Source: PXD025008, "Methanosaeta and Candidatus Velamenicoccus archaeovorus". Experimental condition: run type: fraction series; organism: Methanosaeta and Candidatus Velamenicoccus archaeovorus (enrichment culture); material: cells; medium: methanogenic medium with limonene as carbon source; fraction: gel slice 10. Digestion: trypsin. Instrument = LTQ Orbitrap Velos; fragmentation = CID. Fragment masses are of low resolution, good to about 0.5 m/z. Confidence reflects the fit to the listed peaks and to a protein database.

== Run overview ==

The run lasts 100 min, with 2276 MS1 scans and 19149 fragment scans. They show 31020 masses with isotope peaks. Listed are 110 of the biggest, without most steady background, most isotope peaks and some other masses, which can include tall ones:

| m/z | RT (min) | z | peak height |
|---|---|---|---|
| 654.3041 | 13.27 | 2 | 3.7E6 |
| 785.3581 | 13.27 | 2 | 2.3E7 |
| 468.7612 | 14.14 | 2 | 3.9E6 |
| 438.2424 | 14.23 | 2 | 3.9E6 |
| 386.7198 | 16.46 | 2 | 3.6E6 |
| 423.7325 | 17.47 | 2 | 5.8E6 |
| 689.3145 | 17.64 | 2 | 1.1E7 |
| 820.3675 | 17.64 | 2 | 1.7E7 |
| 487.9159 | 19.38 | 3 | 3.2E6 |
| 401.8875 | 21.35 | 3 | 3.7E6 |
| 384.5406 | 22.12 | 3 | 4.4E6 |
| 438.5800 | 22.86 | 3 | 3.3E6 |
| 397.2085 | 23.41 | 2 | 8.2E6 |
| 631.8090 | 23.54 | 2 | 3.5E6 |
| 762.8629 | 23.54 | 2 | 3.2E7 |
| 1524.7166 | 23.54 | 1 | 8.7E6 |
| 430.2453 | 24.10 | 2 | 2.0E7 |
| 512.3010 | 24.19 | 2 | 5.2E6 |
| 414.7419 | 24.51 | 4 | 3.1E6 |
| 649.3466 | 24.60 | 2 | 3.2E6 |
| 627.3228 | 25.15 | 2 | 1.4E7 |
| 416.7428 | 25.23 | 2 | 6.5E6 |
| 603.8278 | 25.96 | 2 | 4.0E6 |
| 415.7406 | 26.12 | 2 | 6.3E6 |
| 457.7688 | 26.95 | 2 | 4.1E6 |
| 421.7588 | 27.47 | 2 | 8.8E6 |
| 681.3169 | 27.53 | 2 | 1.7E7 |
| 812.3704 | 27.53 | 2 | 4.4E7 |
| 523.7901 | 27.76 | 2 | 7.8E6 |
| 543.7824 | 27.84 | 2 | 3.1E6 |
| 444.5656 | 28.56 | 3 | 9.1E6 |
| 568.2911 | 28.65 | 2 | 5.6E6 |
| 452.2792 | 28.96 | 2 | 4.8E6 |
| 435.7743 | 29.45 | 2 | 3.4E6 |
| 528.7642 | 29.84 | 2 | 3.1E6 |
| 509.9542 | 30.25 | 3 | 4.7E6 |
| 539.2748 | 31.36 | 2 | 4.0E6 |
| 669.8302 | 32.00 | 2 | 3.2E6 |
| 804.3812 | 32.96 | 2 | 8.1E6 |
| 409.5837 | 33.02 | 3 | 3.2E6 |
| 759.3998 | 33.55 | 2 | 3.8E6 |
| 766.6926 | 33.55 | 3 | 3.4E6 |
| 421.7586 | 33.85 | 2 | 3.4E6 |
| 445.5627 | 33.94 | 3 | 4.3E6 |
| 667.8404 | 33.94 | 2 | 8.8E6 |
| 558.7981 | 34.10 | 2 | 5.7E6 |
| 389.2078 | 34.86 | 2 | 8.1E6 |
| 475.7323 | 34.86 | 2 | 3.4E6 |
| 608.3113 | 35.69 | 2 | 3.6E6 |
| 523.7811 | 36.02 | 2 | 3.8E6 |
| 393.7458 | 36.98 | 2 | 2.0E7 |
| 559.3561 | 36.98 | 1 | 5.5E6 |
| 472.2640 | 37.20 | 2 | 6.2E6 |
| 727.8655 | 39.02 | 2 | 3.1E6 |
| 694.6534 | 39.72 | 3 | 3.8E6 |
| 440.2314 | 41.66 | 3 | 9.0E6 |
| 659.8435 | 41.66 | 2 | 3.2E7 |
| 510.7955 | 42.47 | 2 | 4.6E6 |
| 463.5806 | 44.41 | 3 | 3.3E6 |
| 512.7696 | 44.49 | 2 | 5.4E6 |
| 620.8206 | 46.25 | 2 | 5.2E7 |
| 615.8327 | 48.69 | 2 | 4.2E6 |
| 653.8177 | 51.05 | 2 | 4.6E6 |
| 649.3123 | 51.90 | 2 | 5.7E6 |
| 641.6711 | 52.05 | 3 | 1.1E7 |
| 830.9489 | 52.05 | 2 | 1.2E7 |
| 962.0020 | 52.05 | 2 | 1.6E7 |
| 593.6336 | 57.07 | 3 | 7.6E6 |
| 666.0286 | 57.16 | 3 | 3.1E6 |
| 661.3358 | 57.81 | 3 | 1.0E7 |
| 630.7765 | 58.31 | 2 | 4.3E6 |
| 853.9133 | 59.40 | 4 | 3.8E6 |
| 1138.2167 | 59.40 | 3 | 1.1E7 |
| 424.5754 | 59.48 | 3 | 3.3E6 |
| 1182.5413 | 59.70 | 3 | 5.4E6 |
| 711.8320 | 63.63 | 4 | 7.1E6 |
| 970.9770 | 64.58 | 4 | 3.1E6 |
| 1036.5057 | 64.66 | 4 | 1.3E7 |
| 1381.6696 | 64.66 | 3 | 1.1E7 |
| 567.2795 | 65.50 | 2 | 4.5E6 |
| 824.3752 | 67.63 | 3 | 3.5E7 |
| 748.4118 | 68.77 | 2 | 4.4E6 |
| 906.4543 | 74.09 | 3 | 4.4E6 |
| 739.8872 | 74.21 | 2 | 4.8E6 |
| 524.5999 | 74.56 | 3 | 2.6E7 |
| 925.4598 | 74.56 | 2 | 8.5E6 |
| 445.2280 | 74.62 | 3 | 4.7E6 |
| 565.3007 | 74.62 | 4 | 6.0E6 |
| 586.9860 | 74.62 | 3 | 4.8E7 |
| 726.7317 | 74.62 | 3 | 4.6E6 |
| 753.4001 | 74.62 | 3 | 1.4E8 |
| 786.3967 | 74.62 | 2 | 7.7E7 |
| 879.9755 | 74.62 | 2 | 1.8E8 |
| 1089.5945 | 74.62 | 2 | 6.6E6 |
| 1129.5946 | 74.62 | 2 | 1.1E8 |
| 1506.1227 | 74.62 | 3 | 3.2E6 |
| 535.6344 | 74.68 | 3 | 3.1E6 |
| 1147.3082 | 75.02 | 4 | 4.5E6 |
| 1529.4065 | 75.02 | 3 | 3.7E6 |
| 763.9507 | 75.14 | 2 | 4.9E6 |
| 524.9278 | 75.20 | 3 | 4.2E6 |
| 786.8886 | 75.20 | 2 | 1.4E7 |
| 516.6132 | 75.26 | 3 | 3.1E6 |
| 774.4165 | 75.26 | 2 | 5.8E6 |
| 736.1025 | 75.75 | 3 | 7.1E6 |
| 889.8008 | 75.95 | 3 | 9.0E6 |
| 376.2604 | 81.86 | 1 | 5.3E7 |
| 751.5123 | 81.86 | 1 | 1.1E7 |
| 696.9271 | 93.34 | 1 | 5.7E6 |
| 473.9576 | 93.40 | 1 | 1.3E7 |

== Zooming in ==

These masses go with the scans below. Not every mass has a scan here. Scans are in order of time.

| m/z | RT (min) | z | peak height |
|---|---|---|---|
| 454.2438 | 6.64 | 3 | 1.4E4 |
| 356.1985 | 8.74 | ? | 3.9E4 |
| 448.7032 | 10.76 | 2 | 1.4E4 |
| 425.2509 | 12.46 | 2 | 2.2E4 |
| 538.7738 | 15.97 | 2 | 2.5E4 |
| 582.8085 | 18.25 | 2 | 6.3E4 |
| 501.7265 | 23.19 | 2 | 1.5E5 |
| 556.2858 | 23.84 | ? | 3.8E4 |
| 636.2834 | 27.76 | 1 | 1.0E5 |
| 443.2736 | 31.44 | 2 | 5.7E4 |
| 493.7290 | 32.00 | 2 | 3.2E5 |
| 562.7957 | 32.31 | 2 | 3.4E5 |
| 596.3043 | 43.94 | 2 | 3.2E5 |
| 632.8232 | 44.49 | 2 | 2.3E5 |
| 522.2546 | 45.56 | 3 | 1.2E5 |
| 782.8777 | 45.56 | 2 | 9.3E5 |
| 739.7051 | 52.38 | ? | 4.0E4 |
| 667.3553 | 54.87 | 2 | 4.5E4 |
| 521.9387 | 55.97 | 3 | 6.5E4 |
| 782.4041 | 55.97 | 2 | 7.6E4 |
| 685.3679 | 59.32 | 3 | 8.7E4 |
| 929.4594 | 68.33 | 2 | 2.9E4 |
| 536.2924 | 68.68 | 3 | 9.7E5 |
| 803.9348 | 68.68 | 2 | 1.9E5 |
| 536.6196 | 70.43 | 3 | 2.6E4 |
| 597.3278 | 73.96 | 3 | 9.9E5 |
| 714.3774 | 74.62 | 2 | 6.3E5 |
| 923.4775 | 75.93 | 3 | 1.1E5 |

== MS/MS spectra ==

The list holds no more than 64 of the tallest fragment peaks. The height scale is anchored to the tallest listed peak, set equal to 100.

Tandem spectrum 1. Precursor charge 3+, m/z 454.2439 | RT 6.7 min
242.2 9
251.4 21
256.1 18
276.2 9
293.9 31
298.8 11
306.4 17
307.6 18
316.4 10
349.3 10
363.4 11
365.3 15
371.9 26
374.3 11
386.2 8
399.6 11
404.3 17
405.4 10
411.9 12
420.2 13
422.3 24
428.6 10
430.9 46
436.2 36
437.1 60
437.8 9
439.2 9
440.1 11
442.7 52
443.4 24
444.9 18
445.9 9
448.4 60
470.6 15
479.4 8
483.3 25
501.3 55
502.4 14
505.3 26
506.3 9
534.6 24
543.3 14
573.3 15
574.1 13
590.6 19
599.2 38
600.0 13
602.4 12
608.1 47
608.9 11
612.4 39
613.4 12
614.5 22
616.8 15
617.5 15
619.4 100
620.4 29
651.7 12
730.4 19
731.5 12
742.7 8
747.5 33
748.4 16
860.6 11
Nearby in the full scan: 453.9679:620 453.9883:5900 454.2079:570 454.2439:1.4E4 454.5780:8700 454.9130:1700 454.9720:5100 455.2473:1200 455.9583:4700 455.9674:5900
Peaks accounted for:
- y2, 276.2
- y3, 404.3
- y4, 505.3
- y5, 619.4
- y6, 747.5
- y6^2+, 374.3
- y7^2+, 430.9
- b4, 501.3
- b4^2+, 251.4
- b5, 614.5
- b6^2+, 371.9
- b9^2+, 543.3
- b10^2+, 608.1
- b4-H2O, 483.3
- b8^2+ or y8-H2O^2+, 479.4
- precursor-H2O^3+, 448.4
- b4 isotope, 502.4
- y4 isotope, 506.3
- y5 isotope, 620.4
- y6 isotope, 748.4
Ranking: {"RKTDIQNTQEK": "high, 99%"}

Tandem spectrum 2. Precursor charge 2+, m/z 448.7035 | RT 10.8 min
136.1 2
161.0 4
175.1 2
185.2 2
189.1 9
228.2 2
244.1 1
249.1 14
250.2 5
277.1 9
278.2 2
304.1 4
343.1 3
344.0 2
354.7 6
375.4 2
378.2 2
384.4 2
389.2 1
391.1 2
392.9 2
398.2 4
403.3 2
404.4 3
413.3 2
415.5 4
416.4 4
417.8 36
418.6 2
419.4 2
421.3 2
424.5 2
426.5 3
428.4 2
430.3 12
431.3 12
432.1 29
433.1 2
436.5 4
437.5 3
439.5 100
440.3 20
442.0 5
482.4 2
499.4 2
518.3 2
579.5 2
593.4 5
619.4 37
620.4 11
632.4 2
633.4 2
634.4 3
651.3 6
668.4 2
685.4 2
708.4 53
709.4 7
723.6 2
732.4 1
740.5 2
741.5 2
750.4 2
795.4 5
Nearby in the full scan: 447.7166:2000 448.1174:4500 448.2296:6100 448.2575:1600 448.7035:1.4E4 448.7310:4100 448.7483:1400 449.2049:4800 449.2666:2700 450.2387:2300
Peaks accounted for:
- y5, 651.3
- y6, 708.4
- y6^2+, 354.7
- y7, 795.4
- y7^2+, 398.2
- b2, 189.1
- b4, 343.1
- b7, 750.4
- a2, 161.0
- precursor-H2O^2+, 439.5
- y6 isotope, 709.4
Ranking: {"TSGPDYEK": "high, 99%"}

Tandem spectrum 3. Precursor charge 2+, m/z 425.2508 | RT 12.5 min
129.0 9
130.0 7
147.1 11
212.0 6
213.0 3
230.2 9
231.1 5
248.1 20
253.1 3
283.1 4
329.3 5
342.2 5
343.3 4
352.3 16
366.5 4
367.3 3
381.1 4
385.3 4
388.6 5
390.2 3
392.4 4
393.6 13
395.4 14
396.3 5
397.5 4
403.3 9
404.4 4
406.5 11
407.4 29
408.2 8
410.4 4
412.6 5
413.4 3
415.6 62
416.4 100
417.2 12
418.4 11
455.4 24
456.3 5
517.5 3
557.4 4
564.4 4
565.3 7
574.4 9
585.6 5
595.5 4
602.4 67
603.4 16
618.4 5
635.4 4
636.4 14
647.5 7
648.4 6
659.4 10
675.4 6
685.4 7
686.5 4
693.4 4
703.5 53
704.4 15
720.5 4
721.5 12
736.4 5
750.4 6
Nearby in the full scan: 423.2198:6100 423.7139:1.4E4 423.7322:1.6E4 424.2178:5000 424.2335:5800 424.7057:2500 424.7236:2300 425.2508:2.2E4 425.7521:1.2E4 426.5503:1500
Peaks accounted for:
- y1, 147.1
- y2, 248.1
- y3, 395.4
- y5, 636.4
- y6, 693.4
- b3, 342.2
- b4, 455.4
- b5, 602.4
- b6, 703.5
- b6^2+, 352.3
- y2-H2O, 230.2
- y5-H2O, 618.4
- b6-H2O, 685.4
- a5, 574.4
- a1 or y1-H2O, 129.0
- precursor-H2O^2+, 416.4
- y3 isotope, 396.3
- b4 isotope, 456.3
- b5 isotope, 603.4
- b6 isotope, 704.4
Ranking: {"RGQLFTK": "high, 99%"}

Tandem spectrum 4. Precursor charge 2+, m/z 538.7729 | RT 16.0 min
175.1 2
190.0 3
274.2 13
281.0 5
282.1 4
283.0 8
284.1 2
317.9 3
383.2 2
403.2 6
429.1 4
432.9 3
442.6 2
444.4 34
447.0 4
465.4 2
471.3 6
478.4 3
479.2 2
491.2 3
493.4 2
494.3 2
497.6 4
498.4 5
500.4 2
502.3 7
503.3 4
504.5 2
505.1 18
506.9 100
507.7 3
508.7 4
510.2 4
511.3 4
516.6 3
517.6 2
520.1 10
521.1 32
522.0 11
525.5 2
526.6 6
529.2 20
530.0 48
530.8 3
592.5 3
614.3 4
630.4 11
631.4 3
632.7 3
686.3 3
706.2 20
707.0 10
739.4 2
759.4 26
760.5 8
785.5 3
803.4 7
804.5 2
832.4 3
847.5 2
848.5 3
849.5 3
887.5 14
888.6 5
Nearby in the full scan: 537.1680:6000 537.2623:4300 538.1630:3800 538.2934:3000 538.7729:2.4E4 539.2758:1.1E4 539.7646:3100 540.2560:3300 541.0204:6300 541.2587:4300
Peaks accounted for:
- y1, 175.1
- y2, 274.2
- y3, 403.2
- y4, 502.3
- y5, 630.4
- y6, 759.4
- y7, 887.5
- y7^2+, 444.4
- b1, 190.0
- b6, 803.4
- precursor-H2O^2+, 530.0
- y5 isotope, 631.4
- y6 isotope, 760.5
- b6 isotope, 804.5
- y7 isotope, 888.6
Ranking: {"(ac)-M(ox)KEQVEVR": "high, 99%"}

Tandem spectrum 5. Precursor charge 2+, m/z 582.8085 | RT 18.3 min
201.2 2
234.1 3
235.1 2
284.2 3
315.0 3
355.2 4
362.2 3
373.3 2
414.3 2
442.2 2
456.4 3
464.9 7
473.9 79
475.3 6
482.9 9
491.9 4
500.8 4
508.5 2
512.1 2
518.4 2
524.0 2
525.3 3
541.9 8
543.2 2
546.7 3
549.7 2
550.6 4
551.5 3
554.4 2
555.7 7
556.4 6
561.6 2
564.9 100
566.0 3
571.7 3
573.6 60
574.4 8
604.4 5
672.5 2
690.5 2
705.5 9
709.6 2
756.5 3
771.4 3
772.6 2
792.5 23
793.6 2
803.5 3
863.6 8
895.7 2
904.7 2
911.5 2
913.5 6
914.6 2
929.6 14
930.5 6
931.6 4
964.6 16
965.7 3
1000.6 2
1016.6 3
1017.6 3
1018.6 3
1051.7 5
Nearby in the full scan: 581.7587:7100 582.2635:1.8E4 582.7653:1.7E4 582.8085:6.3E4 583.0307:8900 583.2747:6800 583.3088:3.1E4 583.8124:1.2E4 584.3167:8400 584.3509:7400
Peaks accounted for:
- y2, 234.1
- y3, 362.2
- y4, 475.3
- y5, 604.4
- y6, 705.5
- y7, 792.5
- y8, 863.6
- y9, 964.6
- y9^2+, 482.9
- y10, 1051.7
- b4, 373.3
- b7, 690.5
- b8, 803.5
- b9, 931.6
- b10, 1018.6
- y9-H2O^2+, 473.9
- b3-H2O, 284.2
- b4-H2O, 355.2
- b7-H2O, 672.5
- b9-H2O, 913.5
- b10-H2O, 1000.6
- precursor-H2O^2+, 573.6
- y7 isotope, 793.6
- y9 isotope, 965.7
Ranking: {"ISTASTEIQSK": "high, 99%"}

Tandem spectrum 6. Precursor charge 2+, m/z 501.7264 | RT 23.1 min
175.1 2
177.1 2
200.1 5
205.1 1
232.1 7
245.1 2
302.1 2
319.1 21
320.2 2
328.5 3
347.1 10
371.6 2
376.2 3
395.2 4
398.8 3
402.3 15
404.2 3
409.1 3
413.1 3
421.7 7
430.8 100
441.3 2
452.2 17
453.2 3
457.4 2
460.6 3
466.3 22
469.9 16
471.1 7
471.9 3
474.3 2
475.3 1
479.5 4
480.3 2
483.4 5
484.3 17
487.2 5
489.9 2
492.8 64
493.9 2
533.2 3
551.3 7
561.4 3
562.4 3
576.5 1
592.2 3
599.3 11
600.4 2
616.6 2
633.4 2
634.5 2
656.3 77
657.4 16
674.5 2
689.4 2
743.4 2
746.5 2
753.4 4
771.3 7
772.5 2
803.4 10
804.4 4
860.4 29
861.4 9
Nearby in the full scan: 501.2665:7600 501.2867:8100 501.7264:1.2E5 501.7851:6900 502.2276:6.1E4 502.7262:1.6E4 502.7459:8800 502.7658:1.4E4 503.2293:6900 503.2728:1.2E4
Peaks accounted for:
- y1, 175.1
- y2, 232.1
- y3, 395.2
- y4, 452.2
- y5, 599.3
- y6, 656.3
- y7, 803.4
- y7^2+, 402.3
- y8, 860.4
- y8^2+, 430.8
- y9^2+, 466.3
- b3, 200.1
- b4, 347.1
- b5, 404.2
- b6, 551.3
- b8, 771.3
- b6-H2O, 533.2
- a4, 319.1
- a5, 376.2
- precursor-H2O^2+, 492.8
- y4 isotope, 453.2
- y5 isotope, 600.4
- y6 isotope, 657.4
- b8 isotope, 772.5
- y7 isotope, 804.4
- y8 isotope, 861.4
Ranking: {"AAGFGM(ox)GYGR": "high, 99%"}

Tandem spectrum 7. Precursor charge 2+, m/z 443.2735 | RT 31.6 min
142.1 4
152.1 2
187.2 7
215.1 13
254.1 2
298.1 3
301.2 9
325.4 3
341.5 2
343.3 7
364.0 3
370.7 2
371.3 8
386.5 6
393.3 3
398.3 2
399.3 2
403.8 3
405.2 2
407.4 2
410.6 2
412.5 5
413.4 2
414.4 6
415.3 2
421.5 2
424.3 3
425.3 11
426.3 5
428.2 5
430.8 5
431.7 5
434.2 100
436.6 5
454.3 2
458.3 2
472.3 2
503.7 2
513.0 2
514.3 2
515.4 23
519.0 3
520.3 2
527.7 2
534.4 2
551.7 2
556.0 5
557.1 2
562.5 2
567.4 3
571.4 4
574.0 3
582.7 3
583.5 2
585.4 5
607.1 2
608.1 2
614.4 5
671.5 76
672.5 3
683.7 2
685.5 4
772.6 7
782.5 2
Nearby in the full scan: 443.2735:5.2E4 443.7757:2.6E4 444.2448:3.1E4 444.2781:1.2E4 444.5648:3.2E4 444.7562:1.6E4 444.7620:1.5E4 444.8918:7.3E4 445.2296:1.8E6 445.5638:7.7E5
Peaks accounted for:
- y3, 301.2
- y4, 414.4
- y5, 515.4
- y6, 614.4
- y7, 671.5
- y8, 772.6
- b2, 215.1
- b4, 371.3
- b5, 472.3
- b6, 585.4
- b5-H2O, 454.3
- b6-H2O, 567.4
- precursor-H2O^2+, 434.2
- y4 isotope, 415.3
- y7 isotope, 672.5
Ranking: {"LTGVTLPGK": "high, 99%"}

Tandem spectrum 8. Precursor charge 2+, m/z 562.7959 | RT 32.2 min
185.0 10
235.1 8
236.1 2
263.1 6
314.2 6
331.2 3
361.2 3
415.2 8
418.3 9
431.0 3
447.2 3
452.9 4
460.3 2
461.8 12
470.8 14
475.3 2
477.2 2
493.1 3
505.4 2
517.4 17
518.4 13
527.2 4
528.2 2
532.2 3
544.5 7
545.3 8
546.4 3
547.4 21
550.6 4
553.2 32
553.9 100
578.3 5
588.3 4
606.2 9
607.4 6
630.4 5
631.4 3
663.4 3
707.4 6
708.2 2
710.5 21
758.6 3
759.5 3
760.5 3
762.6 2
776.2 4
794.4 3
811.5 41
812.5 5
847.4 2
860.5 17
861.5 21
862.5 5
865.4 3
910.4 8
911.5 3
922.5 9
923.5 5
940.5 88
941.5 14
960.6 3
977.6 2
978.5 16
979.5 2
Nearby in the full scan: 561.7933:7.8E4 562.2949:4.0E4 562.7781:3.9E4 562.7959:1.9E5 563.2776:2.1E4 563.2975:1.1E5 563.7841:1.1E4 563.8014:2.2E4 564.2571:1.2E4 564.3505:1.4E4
Peaks accounted for:
- y3, 331.2
- y4, 418.3
- y5, 547.4
- y6, 710.5
- y7, 811.5
- y8, 940.5
- y8^2+, 470.8
- b2, 185.0
- b3, 314.2
- b4, 415.2
- b5, 578.3
- b6, 707.4
- b8, 865.4
- b9, 978.5
- y8-H2O, 922.5
- y8-H2O^2+, 461.8
- b8-H2O, 847.4
- precursor-H2O^2+, 553.9
- b6 isotope, 708.2
- y7 isotope, 812.5
- y8 isotope, 941.5
- b9 isotope, 979.5
Ranking: {"AIETYESAIK": "high, 99%"}

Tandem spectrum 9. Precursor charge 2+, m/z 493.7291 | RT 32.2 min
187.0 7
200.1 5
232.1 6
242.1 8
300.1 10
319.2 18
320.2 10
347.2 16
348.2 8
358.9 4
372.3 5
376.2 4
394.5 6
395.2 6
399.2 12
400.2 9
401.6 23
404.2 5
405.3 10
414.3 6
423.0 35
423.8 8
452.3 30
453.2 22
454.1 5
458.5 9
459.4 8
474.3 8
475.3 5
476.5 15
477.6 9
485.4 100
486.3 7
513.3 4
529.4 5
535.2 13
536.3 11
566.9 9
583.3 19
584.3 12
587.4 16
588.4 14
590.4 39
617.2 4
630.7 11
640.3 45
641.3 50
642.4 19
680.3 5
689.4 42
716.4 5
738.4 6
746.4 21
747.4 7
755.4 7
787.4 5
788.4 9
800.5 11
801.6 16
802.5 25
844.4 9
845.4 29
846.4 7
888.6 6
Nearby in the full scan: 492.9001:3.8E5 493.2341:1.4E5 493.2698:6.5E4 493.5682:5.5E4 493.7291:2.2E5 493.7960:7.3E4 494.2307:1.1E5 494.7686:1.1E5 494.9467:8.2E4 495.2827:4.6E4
Against scan 6, this peptide measures about 15.99 Da lighter. Recurring here: that scan's b3, b4, b5, y2, y3 and y4. Moved by the same mass: scan 6's b6 to 535.2, b8 to 755.4, y5 to 583.3, y6 to 640.3, y7 to 787.4.
Peaks accounted for:
- y2, 232.1
- y3, 395.2
- y4, 452.3
- y5, 583.3
- y6, 640.3
- y7, 787.4
- y8, 844.4
- y8^2+, 423.0
- b3, 200.1
- b4, 347.2
- b5, 404.2
- b6, 535.2
- b8, 755.4
- a4, 319.2
- a5, 376.2
Ranking: {"AAGFGMGYGR": "high, 99%"}

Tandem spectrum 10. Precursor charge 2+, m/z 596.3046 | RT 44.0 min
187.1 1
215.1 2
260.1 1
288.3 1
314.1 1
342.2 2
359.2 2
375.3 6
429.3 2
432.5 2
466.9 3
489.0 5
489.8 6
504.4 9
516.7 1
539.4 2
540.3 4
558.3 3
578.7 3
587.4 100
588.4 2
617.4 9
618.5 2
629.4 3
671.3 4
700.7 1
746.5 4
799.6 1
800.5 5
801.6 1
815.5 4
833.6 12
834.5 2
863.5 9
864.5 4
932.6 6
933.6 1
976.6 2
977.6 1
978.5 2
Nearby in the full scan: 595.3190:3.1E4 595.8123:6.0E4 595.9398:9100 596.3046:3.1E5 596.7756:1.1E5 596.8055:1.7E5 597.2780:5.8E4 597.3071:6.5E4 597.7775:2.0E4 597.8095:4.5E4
Peaks accounted for:
- y2, 288.3
- y3, 375.3
- y4, 504.4
- y5, 617.4
- y6, 746.5
- y7, 833.6
- y8, 932.6
- y8^2+, 466.9
- b3, 359.2
- y7-H2O, 815.5
- b3-NH3, 342.2
- b4-NH3, 429.3
- b5-NH3, 558.3
- b6-NH3, 671.3
- b7-NH3, 800.5
- precursor-H2O^2+, 587.4
- y5 isotope, 618.5
- b7-NH3 isotope, 801.6
- y7 isotope, 834.5
- y8 isotope, 933.6
Ranking: {"QMVSELESLR": "high, 99%"}

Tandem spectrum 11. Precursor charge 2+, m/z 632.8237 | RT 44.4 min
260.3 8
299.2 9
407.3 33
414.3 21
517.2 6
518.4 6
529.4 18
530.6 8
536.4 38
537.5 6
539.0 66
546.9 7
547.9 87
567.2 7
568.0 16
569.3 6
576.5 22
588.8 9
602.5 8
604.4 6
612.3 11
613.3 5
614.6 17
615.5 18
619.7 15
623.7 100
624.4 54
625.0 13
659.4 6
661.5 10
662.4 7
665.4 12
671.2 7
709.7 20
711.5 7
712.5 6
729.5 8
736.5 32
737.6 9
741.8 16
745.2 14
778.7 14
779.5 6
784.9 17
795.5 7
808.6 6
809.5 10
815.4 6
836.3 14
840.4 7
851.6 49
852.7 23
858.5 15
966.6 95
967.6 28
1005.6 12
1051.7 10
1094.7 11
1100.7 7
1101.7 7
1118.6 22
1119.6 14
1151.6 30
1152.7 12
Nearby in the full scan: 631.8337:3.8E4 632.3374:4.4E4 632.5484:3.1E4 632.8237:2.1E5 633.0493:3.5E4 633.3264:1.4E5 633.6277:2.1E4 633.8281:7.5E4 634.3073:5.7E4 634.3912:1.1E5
Peaks accounted for:
- y2, 260.3
- y3, 407.3
- y4, 536.4
- y6, 736.5
- y7, 851.6
- y8, 966.6
- y9, 1094.7
- y9^2+, 547.9
- y10, 1151.6
- y10^2+, 576.5
- b3, 299.2
- b4, 414.3
- b5, 529.4
- b7, 729.5
- b8, 858.5
- b9, 1005.6
- b10, 1118.6
- y4-H2O, 518.4
- y9-H2O^2+, 539.0
- b6-H2O, 612.3
- b7-H2O, 711.5
- b8-H2O, 840.4
- b10-H2O, 1100.7
- precursor-H2O^2+, 623.7
- b5 isotope, 530.6
- y4 isotope, 537.5
- y6 isotope, 737.6
- y7 isotope, 852.7
- y8 isotope, 967.6
- b10 isotope, 1119.6
- y10 isotope, 1152.7
Ranking: {"LGQDDTVEFIK": "high, 99%"}

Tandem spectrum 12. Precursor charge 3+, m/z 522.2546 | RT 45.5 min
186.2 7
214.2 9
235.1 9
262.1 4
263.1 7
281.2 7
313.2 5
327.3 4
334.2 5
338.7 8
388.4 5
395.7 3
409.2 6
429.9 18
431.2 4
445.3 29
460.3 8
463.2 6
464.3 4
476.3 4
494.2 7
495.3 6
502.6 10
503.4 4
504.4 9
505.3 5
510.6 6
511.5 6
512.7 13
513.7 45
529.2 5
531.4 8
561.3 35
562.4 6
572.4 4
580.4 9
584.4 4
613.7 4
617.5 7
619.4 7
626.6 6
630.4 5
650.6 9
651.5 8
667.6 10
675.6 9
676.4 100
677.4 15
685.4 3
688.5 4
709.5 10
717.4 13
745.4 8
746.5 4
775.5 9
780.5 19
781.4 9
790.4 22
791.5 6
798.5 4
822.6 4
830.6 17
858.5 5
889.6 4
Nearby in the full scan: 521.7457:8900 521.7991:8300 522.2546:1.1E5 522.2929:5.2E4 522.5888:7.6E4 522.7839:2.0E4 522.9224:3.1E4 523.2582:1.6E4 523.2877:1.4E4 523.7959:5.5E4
Peaks accounted for:
- y5, 561.3
- y5^2+, 281.2
- y7, 775.5
- y7^2+, 388.4
- b2, 214.2
- b3, 313.2
- b5, 529.2
- b7, 790.4
- b7^2+, 395.7
- y12-H2O^2+, 667.6
- a2, 186.2
- y8^2+ or b8^2+, 445.3
- y6 or b6, 676.4
- y5 isotope, 562.4
- b7 isotope, 791.5
Ranking: {"NVVSEFNVDPTESK": "high, 99%"}

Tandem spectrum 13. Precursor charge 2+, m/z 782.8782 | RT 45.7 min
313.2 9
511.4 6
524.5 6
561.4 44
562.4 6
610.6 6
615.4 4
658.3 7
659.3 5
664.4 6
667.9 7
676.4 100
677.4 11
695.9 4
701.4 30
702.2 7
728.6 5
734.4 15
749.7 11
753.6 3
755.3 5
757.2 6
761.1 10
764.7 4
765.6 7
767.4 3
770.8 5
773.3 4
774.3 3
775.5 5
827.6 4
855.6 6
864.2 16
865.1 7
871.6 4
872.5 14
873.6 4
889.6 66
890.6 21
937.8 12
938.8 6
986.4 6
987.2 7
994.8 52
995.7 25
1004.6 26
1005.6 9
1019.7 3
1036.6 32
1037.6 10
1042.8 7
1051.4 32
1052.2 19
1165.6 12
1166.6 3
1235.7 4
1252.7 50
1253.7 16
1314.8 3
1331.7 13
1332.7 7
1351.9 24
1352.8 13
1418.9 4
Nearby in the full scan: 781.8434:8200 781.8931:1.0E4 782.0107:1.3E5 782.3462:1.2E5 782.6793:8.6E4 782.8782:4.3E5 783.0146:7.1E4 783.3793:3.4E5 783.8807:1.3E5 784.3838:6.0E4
The same neutral mass as scan 12, at another charge and at about the same time. Shared peaks include that scan's b3, y5 and y7.
Peaks accounted for:
- y5, 561.4
- y7, 775.5
- y8, 889.6
- y9, 1036.6
- y10, 1165.6
- y11, 1252.7
- y12, 1351.9
- b3, 313.2
- b9, 1004.6
- b12, 1331.7
- b13, 1418.9
- y9-NH3, 1019.7
- y11-NH3, 1235.7
- b5-H2O, 511.4
- b12-NH3, 1314.8
- y6 or b6, 676.4
- b8-NH3 or y8-NH3, 872.5
- y5 isotope, 562.4
- y8 isotope, 890.6
- b9 isotope, 1005.6
- y9 isotope, 1037.6
- y10 isotope, 1166.6
- y11 isotope, 1253.7
- b12 isotope, 1332.7
- y12 isotope, 1352.8
Ranking: {"NVVSEFNVDPTESK": "high, 99%"}

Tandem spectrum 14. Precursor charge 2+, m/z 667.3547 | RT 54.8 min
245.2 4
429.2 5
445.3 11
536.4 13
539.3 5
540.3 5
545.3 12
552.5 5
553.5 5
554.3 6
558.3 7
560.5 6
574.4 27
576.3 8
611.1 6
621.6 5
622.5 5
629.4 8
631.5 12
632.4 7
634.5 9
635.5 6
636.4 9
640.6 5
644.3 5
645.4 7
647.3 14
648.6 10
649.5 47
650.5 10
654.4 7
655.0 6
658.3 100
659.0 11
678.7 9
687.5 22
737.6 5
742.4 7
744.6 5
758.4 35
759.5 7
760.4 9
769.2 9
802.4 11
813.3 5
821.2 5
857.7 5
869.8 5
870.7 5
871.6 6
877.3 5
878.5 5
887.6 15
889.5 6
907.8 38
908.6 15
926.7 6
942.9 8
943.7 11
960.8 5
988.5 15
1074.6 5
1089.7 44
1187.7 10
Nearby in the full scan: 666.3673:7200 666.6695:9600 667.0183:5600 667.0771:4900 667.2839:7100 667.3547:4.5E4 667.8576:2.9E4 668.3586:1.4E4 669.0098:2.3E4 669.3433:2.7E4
Peaks accounted for:
- y4, 445.3
- y5, 574.4
- y6, 687.5
- y7, 758.4
- y8, 887.6
- y9, 988.5
- y10, 1089.7
- y10^2+, 545.3
- y11^2+, 611.1
- b2, 245.2
- b5, 576.3
- b6, 647.3
- b7, 760.4
- b8, 889.5
- b10, 1074.6
- b11, 1187.7
- y10-H2O^2+, 536.4
- b4-H2O, 429.2
- b5-H2O, 558.3
- b6-H2O, 629.4
- b7-H2O, 742.4
- b8-H2O, 871.6
- precursor-H2O^2+, 658.3
- y7 isotope, 759.5
Ranking: {"LMTTEAIENALK": "high, 99%"}

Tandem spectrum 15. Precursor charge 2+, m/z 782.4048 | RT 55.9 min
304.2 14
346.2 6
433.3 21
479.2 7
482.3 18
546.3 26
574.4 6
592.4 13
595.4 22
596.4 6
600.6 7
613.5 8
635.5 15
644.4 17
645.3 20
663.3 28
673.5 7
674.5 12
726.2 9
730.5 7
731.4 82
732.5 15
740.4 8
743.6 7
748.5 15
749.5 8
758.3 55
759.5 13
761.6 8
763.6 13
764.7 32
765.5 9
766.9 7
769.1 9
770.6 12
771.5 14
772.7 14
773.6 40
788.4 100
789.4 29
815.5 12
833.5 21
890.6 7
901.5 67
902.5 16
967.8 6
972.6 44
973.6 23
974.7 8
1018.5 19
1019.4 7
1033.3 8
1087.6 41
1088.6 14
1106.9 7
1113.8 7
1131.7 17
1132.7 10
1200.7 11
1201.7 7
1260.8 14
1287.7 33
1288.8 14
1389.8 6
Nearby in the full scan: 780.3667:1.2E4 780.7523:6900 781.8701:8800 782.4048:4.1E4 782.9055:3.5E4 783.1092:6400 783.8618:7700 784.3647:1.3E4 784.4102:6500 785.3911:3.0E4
Peaks accounted for:
- y2, 304.2
- y3, 433.3
- y4, 546.3
- y5, 674.5
- y6, 731.4
- y7, 788.4
- y8, 901.5
- y9, 972.6
- y10, 1087.6
- y11, 1200.7
- y12, 1287.7
- y12^2+, 644.4
- y13^2+, 726.2
- b5, 592.4
- b6, 663.3
- b8, 833.5
- b9, 890.6
- b10, 1018.5
- b11, 1131.7
- b12, 1260.8
- b13, 1389.8
- y7-NH3, 771.5
- b3-H2O, 346.2
- b5-H2O, 574.4
- b6-H2O, 645.3
- b8-H2O, 815.5
- b11-H2O, 1113.8
- y12-H2O^2+ or a6, 635.5
- precursor-H2O^2+, 773.6
- y6 isotope, 732.5
- y7 isotope, 789.4
- y8 isotope, 902.5
- y9 isotope, 973.6
- b10 isotope, 1019.4
- y10 isotope, 1088.6
- b11 isotope, 1132.7
- y11 isotope, 1201.7
- y12 isotope, 1288.8
Ranking: {"IYSLDALGGQIEER": "high, 99%"}

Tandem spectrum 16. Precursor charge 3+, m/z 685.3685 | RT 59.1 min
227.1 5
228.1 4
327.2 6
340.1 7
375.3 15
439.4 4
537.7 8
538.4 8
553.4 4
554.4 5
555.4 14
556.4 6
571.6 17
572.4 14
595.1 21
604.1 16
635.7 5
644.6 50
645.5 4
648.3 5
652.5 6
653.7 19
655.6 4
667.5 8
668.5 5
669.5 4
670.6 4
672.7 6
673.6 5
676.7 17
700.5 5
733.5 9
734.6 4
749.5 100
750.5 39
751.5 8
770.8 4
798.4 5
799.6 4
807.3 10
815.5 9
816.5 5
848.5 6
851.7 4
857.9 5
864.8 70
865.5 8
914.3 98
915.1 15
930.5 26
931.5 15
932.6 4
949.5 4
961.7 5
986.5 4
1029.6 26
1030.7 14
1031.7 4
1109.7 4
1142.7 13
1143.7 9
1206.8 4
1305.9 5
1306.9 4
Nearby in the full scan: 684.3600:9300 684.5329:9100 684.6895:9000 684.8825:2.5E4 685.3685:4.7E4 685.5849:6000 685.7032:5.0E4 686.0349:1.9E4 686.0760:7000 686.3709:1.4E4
Peaks accounted for:
- y3, 375.3
- y5, 652.5
- y6, 749.5
- y7, 848.5
- y8, 949.5
- y14^2+, 807.3
- y15^2+, 864.8
- y16^2+, 914.3
- b3, 327.2
- b5, 555.4
- b8^2+, 439.4
- b10^2+, 553.4
- b11, 1206.8
- b11^2+, 604.1
- b12, 1305.9
- b12^2+, 653.7
- b11-H2O^2+, 595.1
- b12-H2O^2+, 644.6
- b5 isotope, 556.4
- b12 isotope, 1306.9
Ranking: {"NLVDIKPPDITVPNYEAR": "high, 99%"}

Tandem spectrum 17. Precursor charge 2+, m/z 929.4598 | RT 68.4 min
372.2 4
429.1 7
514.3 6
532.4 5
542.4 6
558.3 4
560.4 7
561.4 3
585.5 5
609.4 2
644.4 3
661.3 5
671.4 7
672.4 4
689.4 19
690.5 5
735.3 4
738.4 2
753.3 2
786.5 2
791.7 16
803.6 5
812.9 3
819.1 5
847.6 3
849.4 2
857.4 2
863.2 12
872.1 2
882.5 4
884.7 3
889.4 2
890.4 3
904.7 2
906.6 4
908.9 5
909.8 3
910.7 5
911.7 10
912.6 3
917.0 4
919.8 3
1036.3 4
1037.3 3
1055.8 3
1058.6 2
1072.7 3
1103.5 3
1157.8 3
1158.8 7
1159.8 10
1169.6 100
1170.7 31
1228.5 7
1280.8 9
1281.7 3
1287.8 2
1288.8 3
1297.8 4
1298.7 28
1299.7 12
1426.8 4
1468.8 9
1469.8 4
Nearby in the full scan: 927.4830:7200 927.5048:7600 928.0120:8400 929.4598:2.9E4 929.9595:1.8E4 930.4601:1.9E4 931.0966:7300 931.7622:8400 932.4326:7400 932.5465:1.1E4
Peaks accounted for:
- y5, 561.4
- y7, 803.6
- y10, 1072.7
- y11, 1169.6
- y11^2+, 585.5
- y12, 1298.7
- y14, 1468.8
- y15^2+, 791.7
- b5, 560.4
- b6, 689.4
- b12, 1297.8
- b13, 1426.8
- b16^2+, 863.2
- y12-H2O, 1280.8
- b3-H2O, 372.2
- b5-H2O, 542.4
- b6-H2O, 671.4
- a5, 532.4
- a6, 661.3
- y11 isotope, 1170.7
- y12 isotope, 1299.7
- y14 isotope, 1469.8
Ranking: {"EFLGIEPPGDLEEGKLD": "high, 99%"}

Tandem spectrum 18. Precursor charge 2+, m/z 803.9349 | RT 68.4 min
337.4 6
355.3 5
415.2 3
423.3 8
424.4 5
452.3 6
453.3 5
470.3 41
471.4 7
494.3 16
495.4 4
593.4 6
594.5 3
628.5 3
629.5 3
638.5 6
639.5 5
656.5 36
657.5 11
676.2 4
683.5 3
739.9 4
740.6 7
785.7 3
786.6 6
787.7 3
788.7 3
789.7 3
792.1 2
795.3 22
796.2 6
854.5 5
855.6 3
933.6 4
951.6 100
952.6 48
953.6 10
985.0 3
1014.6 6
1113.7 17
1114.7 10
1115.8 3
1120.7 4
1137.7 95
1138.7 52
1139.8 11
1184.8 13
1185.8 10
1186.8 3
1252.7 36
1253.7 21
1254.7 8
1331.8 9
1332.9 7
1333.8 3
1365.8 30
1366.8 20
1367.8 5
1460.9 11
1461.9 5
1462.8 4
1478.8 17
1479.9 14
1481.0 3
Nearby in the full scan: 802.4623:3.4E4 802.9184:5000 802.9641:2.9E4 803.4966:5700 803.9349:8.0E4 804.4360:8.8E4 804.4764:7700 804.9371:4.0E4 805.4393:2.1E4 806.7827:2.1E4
Peaks accounted for:
- y3, 423.3
- y4, 494.3
- y5, 593.4
- y6, 740.6
- y7, 854.5
- y8, 951.6
- y9, 1137.7
- y10, 1252.7
- y11, 1365.8
- y11^2+, 683.5
- y12, 1478.8
- b3, 355.3
- b4, 470.3
- b5, 656.5
- b8, 1014.6
- b9, 1113.7
- b10, 1184.8
- b11, 1331.8
- b12, 1460.9
- y8-H2O, 933.6
- y9-NH3, 1120.7
- b3-H2O, 337.4
- b4-H2O, 452.3
- b5-H2O, 638.5
- a5, 628.5
- precursor-H2O^2+, 795.3
- b4 isotope, 471.4
- y4 isotope, 495.4
- b5 isotope, 657.5
- y7 isotope, 855.6
- y8 isotope, 952.6
- b9 isotope, 1114.7
- y9 isotope, 1138.7
- b10 isotope, 1185.8
- y10 isotope, 1253.7
- b11 isotope, 1332.9
- y11 isotope, 1366.8
- y12 isotope, 1479.9
Ranking: {"KLIDWPNFVAFEK": "high, 99%"}

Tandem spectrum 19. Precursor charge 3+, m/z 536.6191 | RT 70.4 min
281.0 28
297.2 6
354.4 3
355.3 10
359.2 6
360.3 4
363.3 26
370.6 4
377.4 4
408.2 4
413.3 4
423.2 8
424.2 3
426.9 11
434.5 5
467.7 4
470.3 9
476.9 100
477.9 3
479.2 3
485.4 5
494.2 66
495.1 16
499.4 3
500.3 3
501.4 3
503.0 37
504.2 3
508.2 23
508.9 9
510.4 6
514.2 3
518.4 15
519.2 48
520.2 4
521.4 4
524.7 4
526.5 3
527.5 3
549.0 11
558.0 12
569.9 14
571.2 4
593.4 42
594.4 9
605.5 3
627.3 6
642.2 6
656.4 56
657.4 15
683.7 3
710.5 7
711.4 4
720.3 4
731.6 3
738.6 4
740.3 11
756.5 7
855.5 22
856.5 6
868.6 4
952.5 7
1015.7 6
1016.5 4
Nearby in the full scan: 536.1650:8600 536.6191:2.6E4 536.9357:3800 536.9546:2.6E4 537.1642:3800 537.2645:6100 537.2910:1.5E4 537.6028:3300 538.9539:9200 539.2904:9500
Against scan 18, the neutral mass is about 0.98 Da heavier. Recurring here: scan 18's b3, b4, b5, y3, y4 and y5.
Peaks accounted for:
- y3, 423.2
- y4, 494.2
- y5, 593.4
- y5^2+, 297.2
- y7, 855.5
- y8, 952.5
- y8^2+, 476.9
- y9^2+, 569.9
- y10^2+, 627.3
- b3, 355.3
- b4, 470.3
- b5, 656.4
- b6^2+, 377.4
- b7, 868.6
- b8, 1015.7
- b8^2+, 508.2
- b9^2+, 558.0
- b9-H2O^2+, 549.0
- y6 or y12^2+, 740.3
- y3 isotope, 424.2
- y4 isotope, 495.1
- y5 isotope, 594.4
- b5 isotope, 657.4
- y7 isotope, 856.5
- b8 isotope, 1016.5
Ranking: {"KLIDWPN(deam)FVAFEK": "high, 99%"}

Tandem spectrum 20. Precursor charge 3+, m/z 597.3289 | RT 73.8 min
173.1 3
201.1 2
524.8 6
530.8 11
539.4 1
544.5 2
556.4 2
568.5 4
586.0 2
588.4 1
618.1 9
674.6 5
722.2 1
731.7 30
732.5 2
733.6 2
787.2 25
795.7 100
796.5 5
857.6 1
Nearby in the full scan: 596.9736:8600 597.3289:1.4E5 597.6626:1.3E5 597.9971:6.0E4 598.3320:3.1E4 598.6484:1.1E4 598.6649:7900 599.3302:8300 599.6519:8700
Peaks accounted for:
- y9^2+, 544.5
- y10^2+, 618.1
- y11^2+, 674.6
- y12^2+, 731.7
- y13^2+, 795.7
- y13^3+, 530.8
- y14^3+, 568.5
- b2, 201.1
- b5, 556.4
- b10^2+, 586.0
- y13-H2O^3+, 524.8
- a2, 173.1
Ranking: {"SLQNLFIQIIDDDKK": "fairly high, 90%"}

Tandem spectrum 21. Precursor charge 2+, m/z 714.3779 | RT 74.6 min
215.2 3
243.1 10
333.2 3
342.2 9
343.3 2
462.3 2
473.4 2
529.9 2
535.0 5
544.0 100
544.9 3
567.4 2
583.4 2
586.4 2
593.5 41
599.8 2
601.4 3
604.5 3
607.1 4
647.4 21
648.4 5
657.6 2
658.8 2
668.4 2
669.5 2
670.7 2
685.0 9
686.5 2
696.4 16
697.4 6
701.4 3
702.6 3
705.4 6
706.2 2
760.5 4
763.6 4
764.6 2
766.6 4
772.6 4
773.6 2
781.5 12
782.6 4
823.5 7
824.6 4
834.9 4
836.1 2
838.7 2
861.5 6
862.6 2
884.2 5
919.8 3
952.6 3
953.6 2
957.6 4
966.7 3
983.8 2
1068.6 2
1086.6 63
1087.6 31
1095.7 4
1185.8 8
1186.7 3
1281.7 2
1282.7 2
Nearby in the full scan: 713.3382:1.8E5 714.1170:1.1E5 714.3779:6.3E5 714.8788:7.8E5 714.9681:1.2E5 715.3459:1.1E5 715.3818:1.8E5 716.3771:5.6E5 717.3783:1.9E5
Peaks accounted for:
- y2, 333.2
- y3, 462.3
- y5, 647.4
- y6, 760.5
- y7, 861.5
- y9, 1086.6
- y9^2+, 544.0
- y10, 1185.8
- y10^2+, 593.5
- b2, 243.1
- b3, 342.2
- b5, 567.4
- b6, 668.4
- b7, 781.5
- b9, 966.7
- b10, 1095.7
- b11, 1281.7
- y9-H2O, 1068.6
- b7-H2O, 763.6
- a2, 215.2
- y5 isotope, 648.4
- b7 isotope, 782.6
- y7 isotope, 862.6
- y9 isotope, 1087.6
- y10 isotope, 1186.7
- b11 isotope, 1282.7
Ranking: {"LEVPQTIGQEWK": "high, 99%"}

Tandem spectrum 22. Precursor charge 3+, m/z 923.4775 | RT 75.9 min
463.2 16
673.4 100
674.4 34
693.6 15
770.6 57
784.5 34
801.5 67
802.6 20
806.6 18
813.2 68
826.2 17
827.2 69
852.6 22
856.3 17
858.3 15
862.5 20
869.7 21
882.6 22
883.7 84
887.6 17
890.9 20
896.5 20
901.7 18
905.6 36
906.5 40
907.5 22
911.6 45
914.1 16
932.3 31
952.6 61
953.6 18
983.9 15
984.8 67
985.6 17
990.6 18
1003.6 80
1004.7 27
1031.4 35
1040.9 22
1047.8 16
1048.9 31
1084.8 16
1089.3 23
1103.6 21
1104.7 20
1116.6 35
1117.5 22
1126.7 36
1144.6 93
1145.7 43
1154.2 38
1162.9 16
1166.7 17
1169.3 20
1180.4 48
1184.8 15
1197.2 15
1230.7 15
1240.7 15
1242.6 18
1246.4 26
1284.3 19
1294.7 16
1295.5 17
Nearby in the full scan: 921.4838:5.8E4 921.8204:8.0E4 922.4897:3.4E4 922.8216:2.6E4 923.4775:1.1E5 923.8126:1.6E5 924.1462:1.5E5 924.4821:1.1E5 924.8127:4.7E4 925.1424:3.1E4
Peaks accounted for:
- y4, 463.2
- y6, 673.4
- y7, 801.5
- y8, 932.3
- y9, 1003.6
- y10, 1116.6
- y15^2+, 813.2
- y16^2+, 862.5
- y18^2+, 983.9
- y19^2+, 1040.9
- b10, 1144.6
- b14^2+, 770.6
- b15^2+, 827.2
- b16^2+, 883.7
- b18^2+, 984.8
- b19^2+, 1048.9
- b22^2+, 1197.2
- y6 isotope, 674.4
- y9 isotope, 1004.7
- y10 isotope, 1117.5
- b10 isotope, 1145.7
Ranking: {"LSMDLELQDVPGQLLLAMQPLSDNK": "high, 99%"}

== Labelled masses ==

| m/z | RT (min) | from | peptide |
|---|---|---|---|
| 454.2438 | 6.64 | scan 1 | RKTDIQNTQEK |
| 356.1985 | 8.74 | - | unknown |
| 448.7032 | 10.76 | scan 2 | TSGPDYEK |
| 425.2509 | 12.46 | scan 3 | RGQLFTK |
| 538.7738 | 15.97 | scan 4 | (ac)-M(ox)KEQVEVR |
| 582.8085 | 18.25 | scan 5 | ISTASTEIQSK |
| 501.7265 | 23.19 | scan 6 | AAGFGM(ox)GYGR |
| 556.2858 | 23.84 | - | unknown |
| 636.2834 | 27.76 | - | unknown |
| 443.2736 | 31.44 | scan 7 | LTGVTLPGK |
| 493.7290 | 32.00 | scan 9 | AAGFGMGYGR |
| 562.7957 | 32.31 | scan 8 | AIETYESAIK |
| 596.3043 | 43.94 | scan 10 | QMVSELESLR |
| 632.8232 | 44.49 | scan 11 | LGQDDTVEFIK |
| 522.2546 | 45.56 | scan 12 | NVVSEFNVDPTESK |
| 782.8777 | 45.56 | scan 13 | NVVSEFNVDPTESK |
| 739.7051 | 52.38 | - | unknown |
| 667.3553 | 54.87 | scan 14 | LMTTEAIENALK |
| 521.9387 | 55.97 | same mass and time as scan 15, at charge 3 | IYSLDALGGQIEER |
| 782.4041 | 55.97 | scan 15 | IYSLDALGGQIEER |
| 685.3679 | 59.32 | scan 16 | NLVDIKPPDITVPNYEAR |
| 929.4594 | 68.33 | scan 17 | EFLGIEPPGDLEEGKLD |
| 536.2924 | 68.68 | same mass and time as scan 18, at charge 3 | KLIDWPNFVAFEK |
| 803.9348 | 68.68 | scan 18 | KLIDWPNFVAFEK |
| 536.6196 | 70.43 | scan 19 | KLIDWPN(deam)FVAFEK |
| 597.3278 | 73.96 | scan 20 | SLQNLFIQIIDDDKK |
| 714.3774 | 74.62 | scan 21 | LEVPQTIGQEWK |
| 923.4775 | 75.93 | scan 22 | LSMDLELQDVPGQLLLAMQPLSDNK |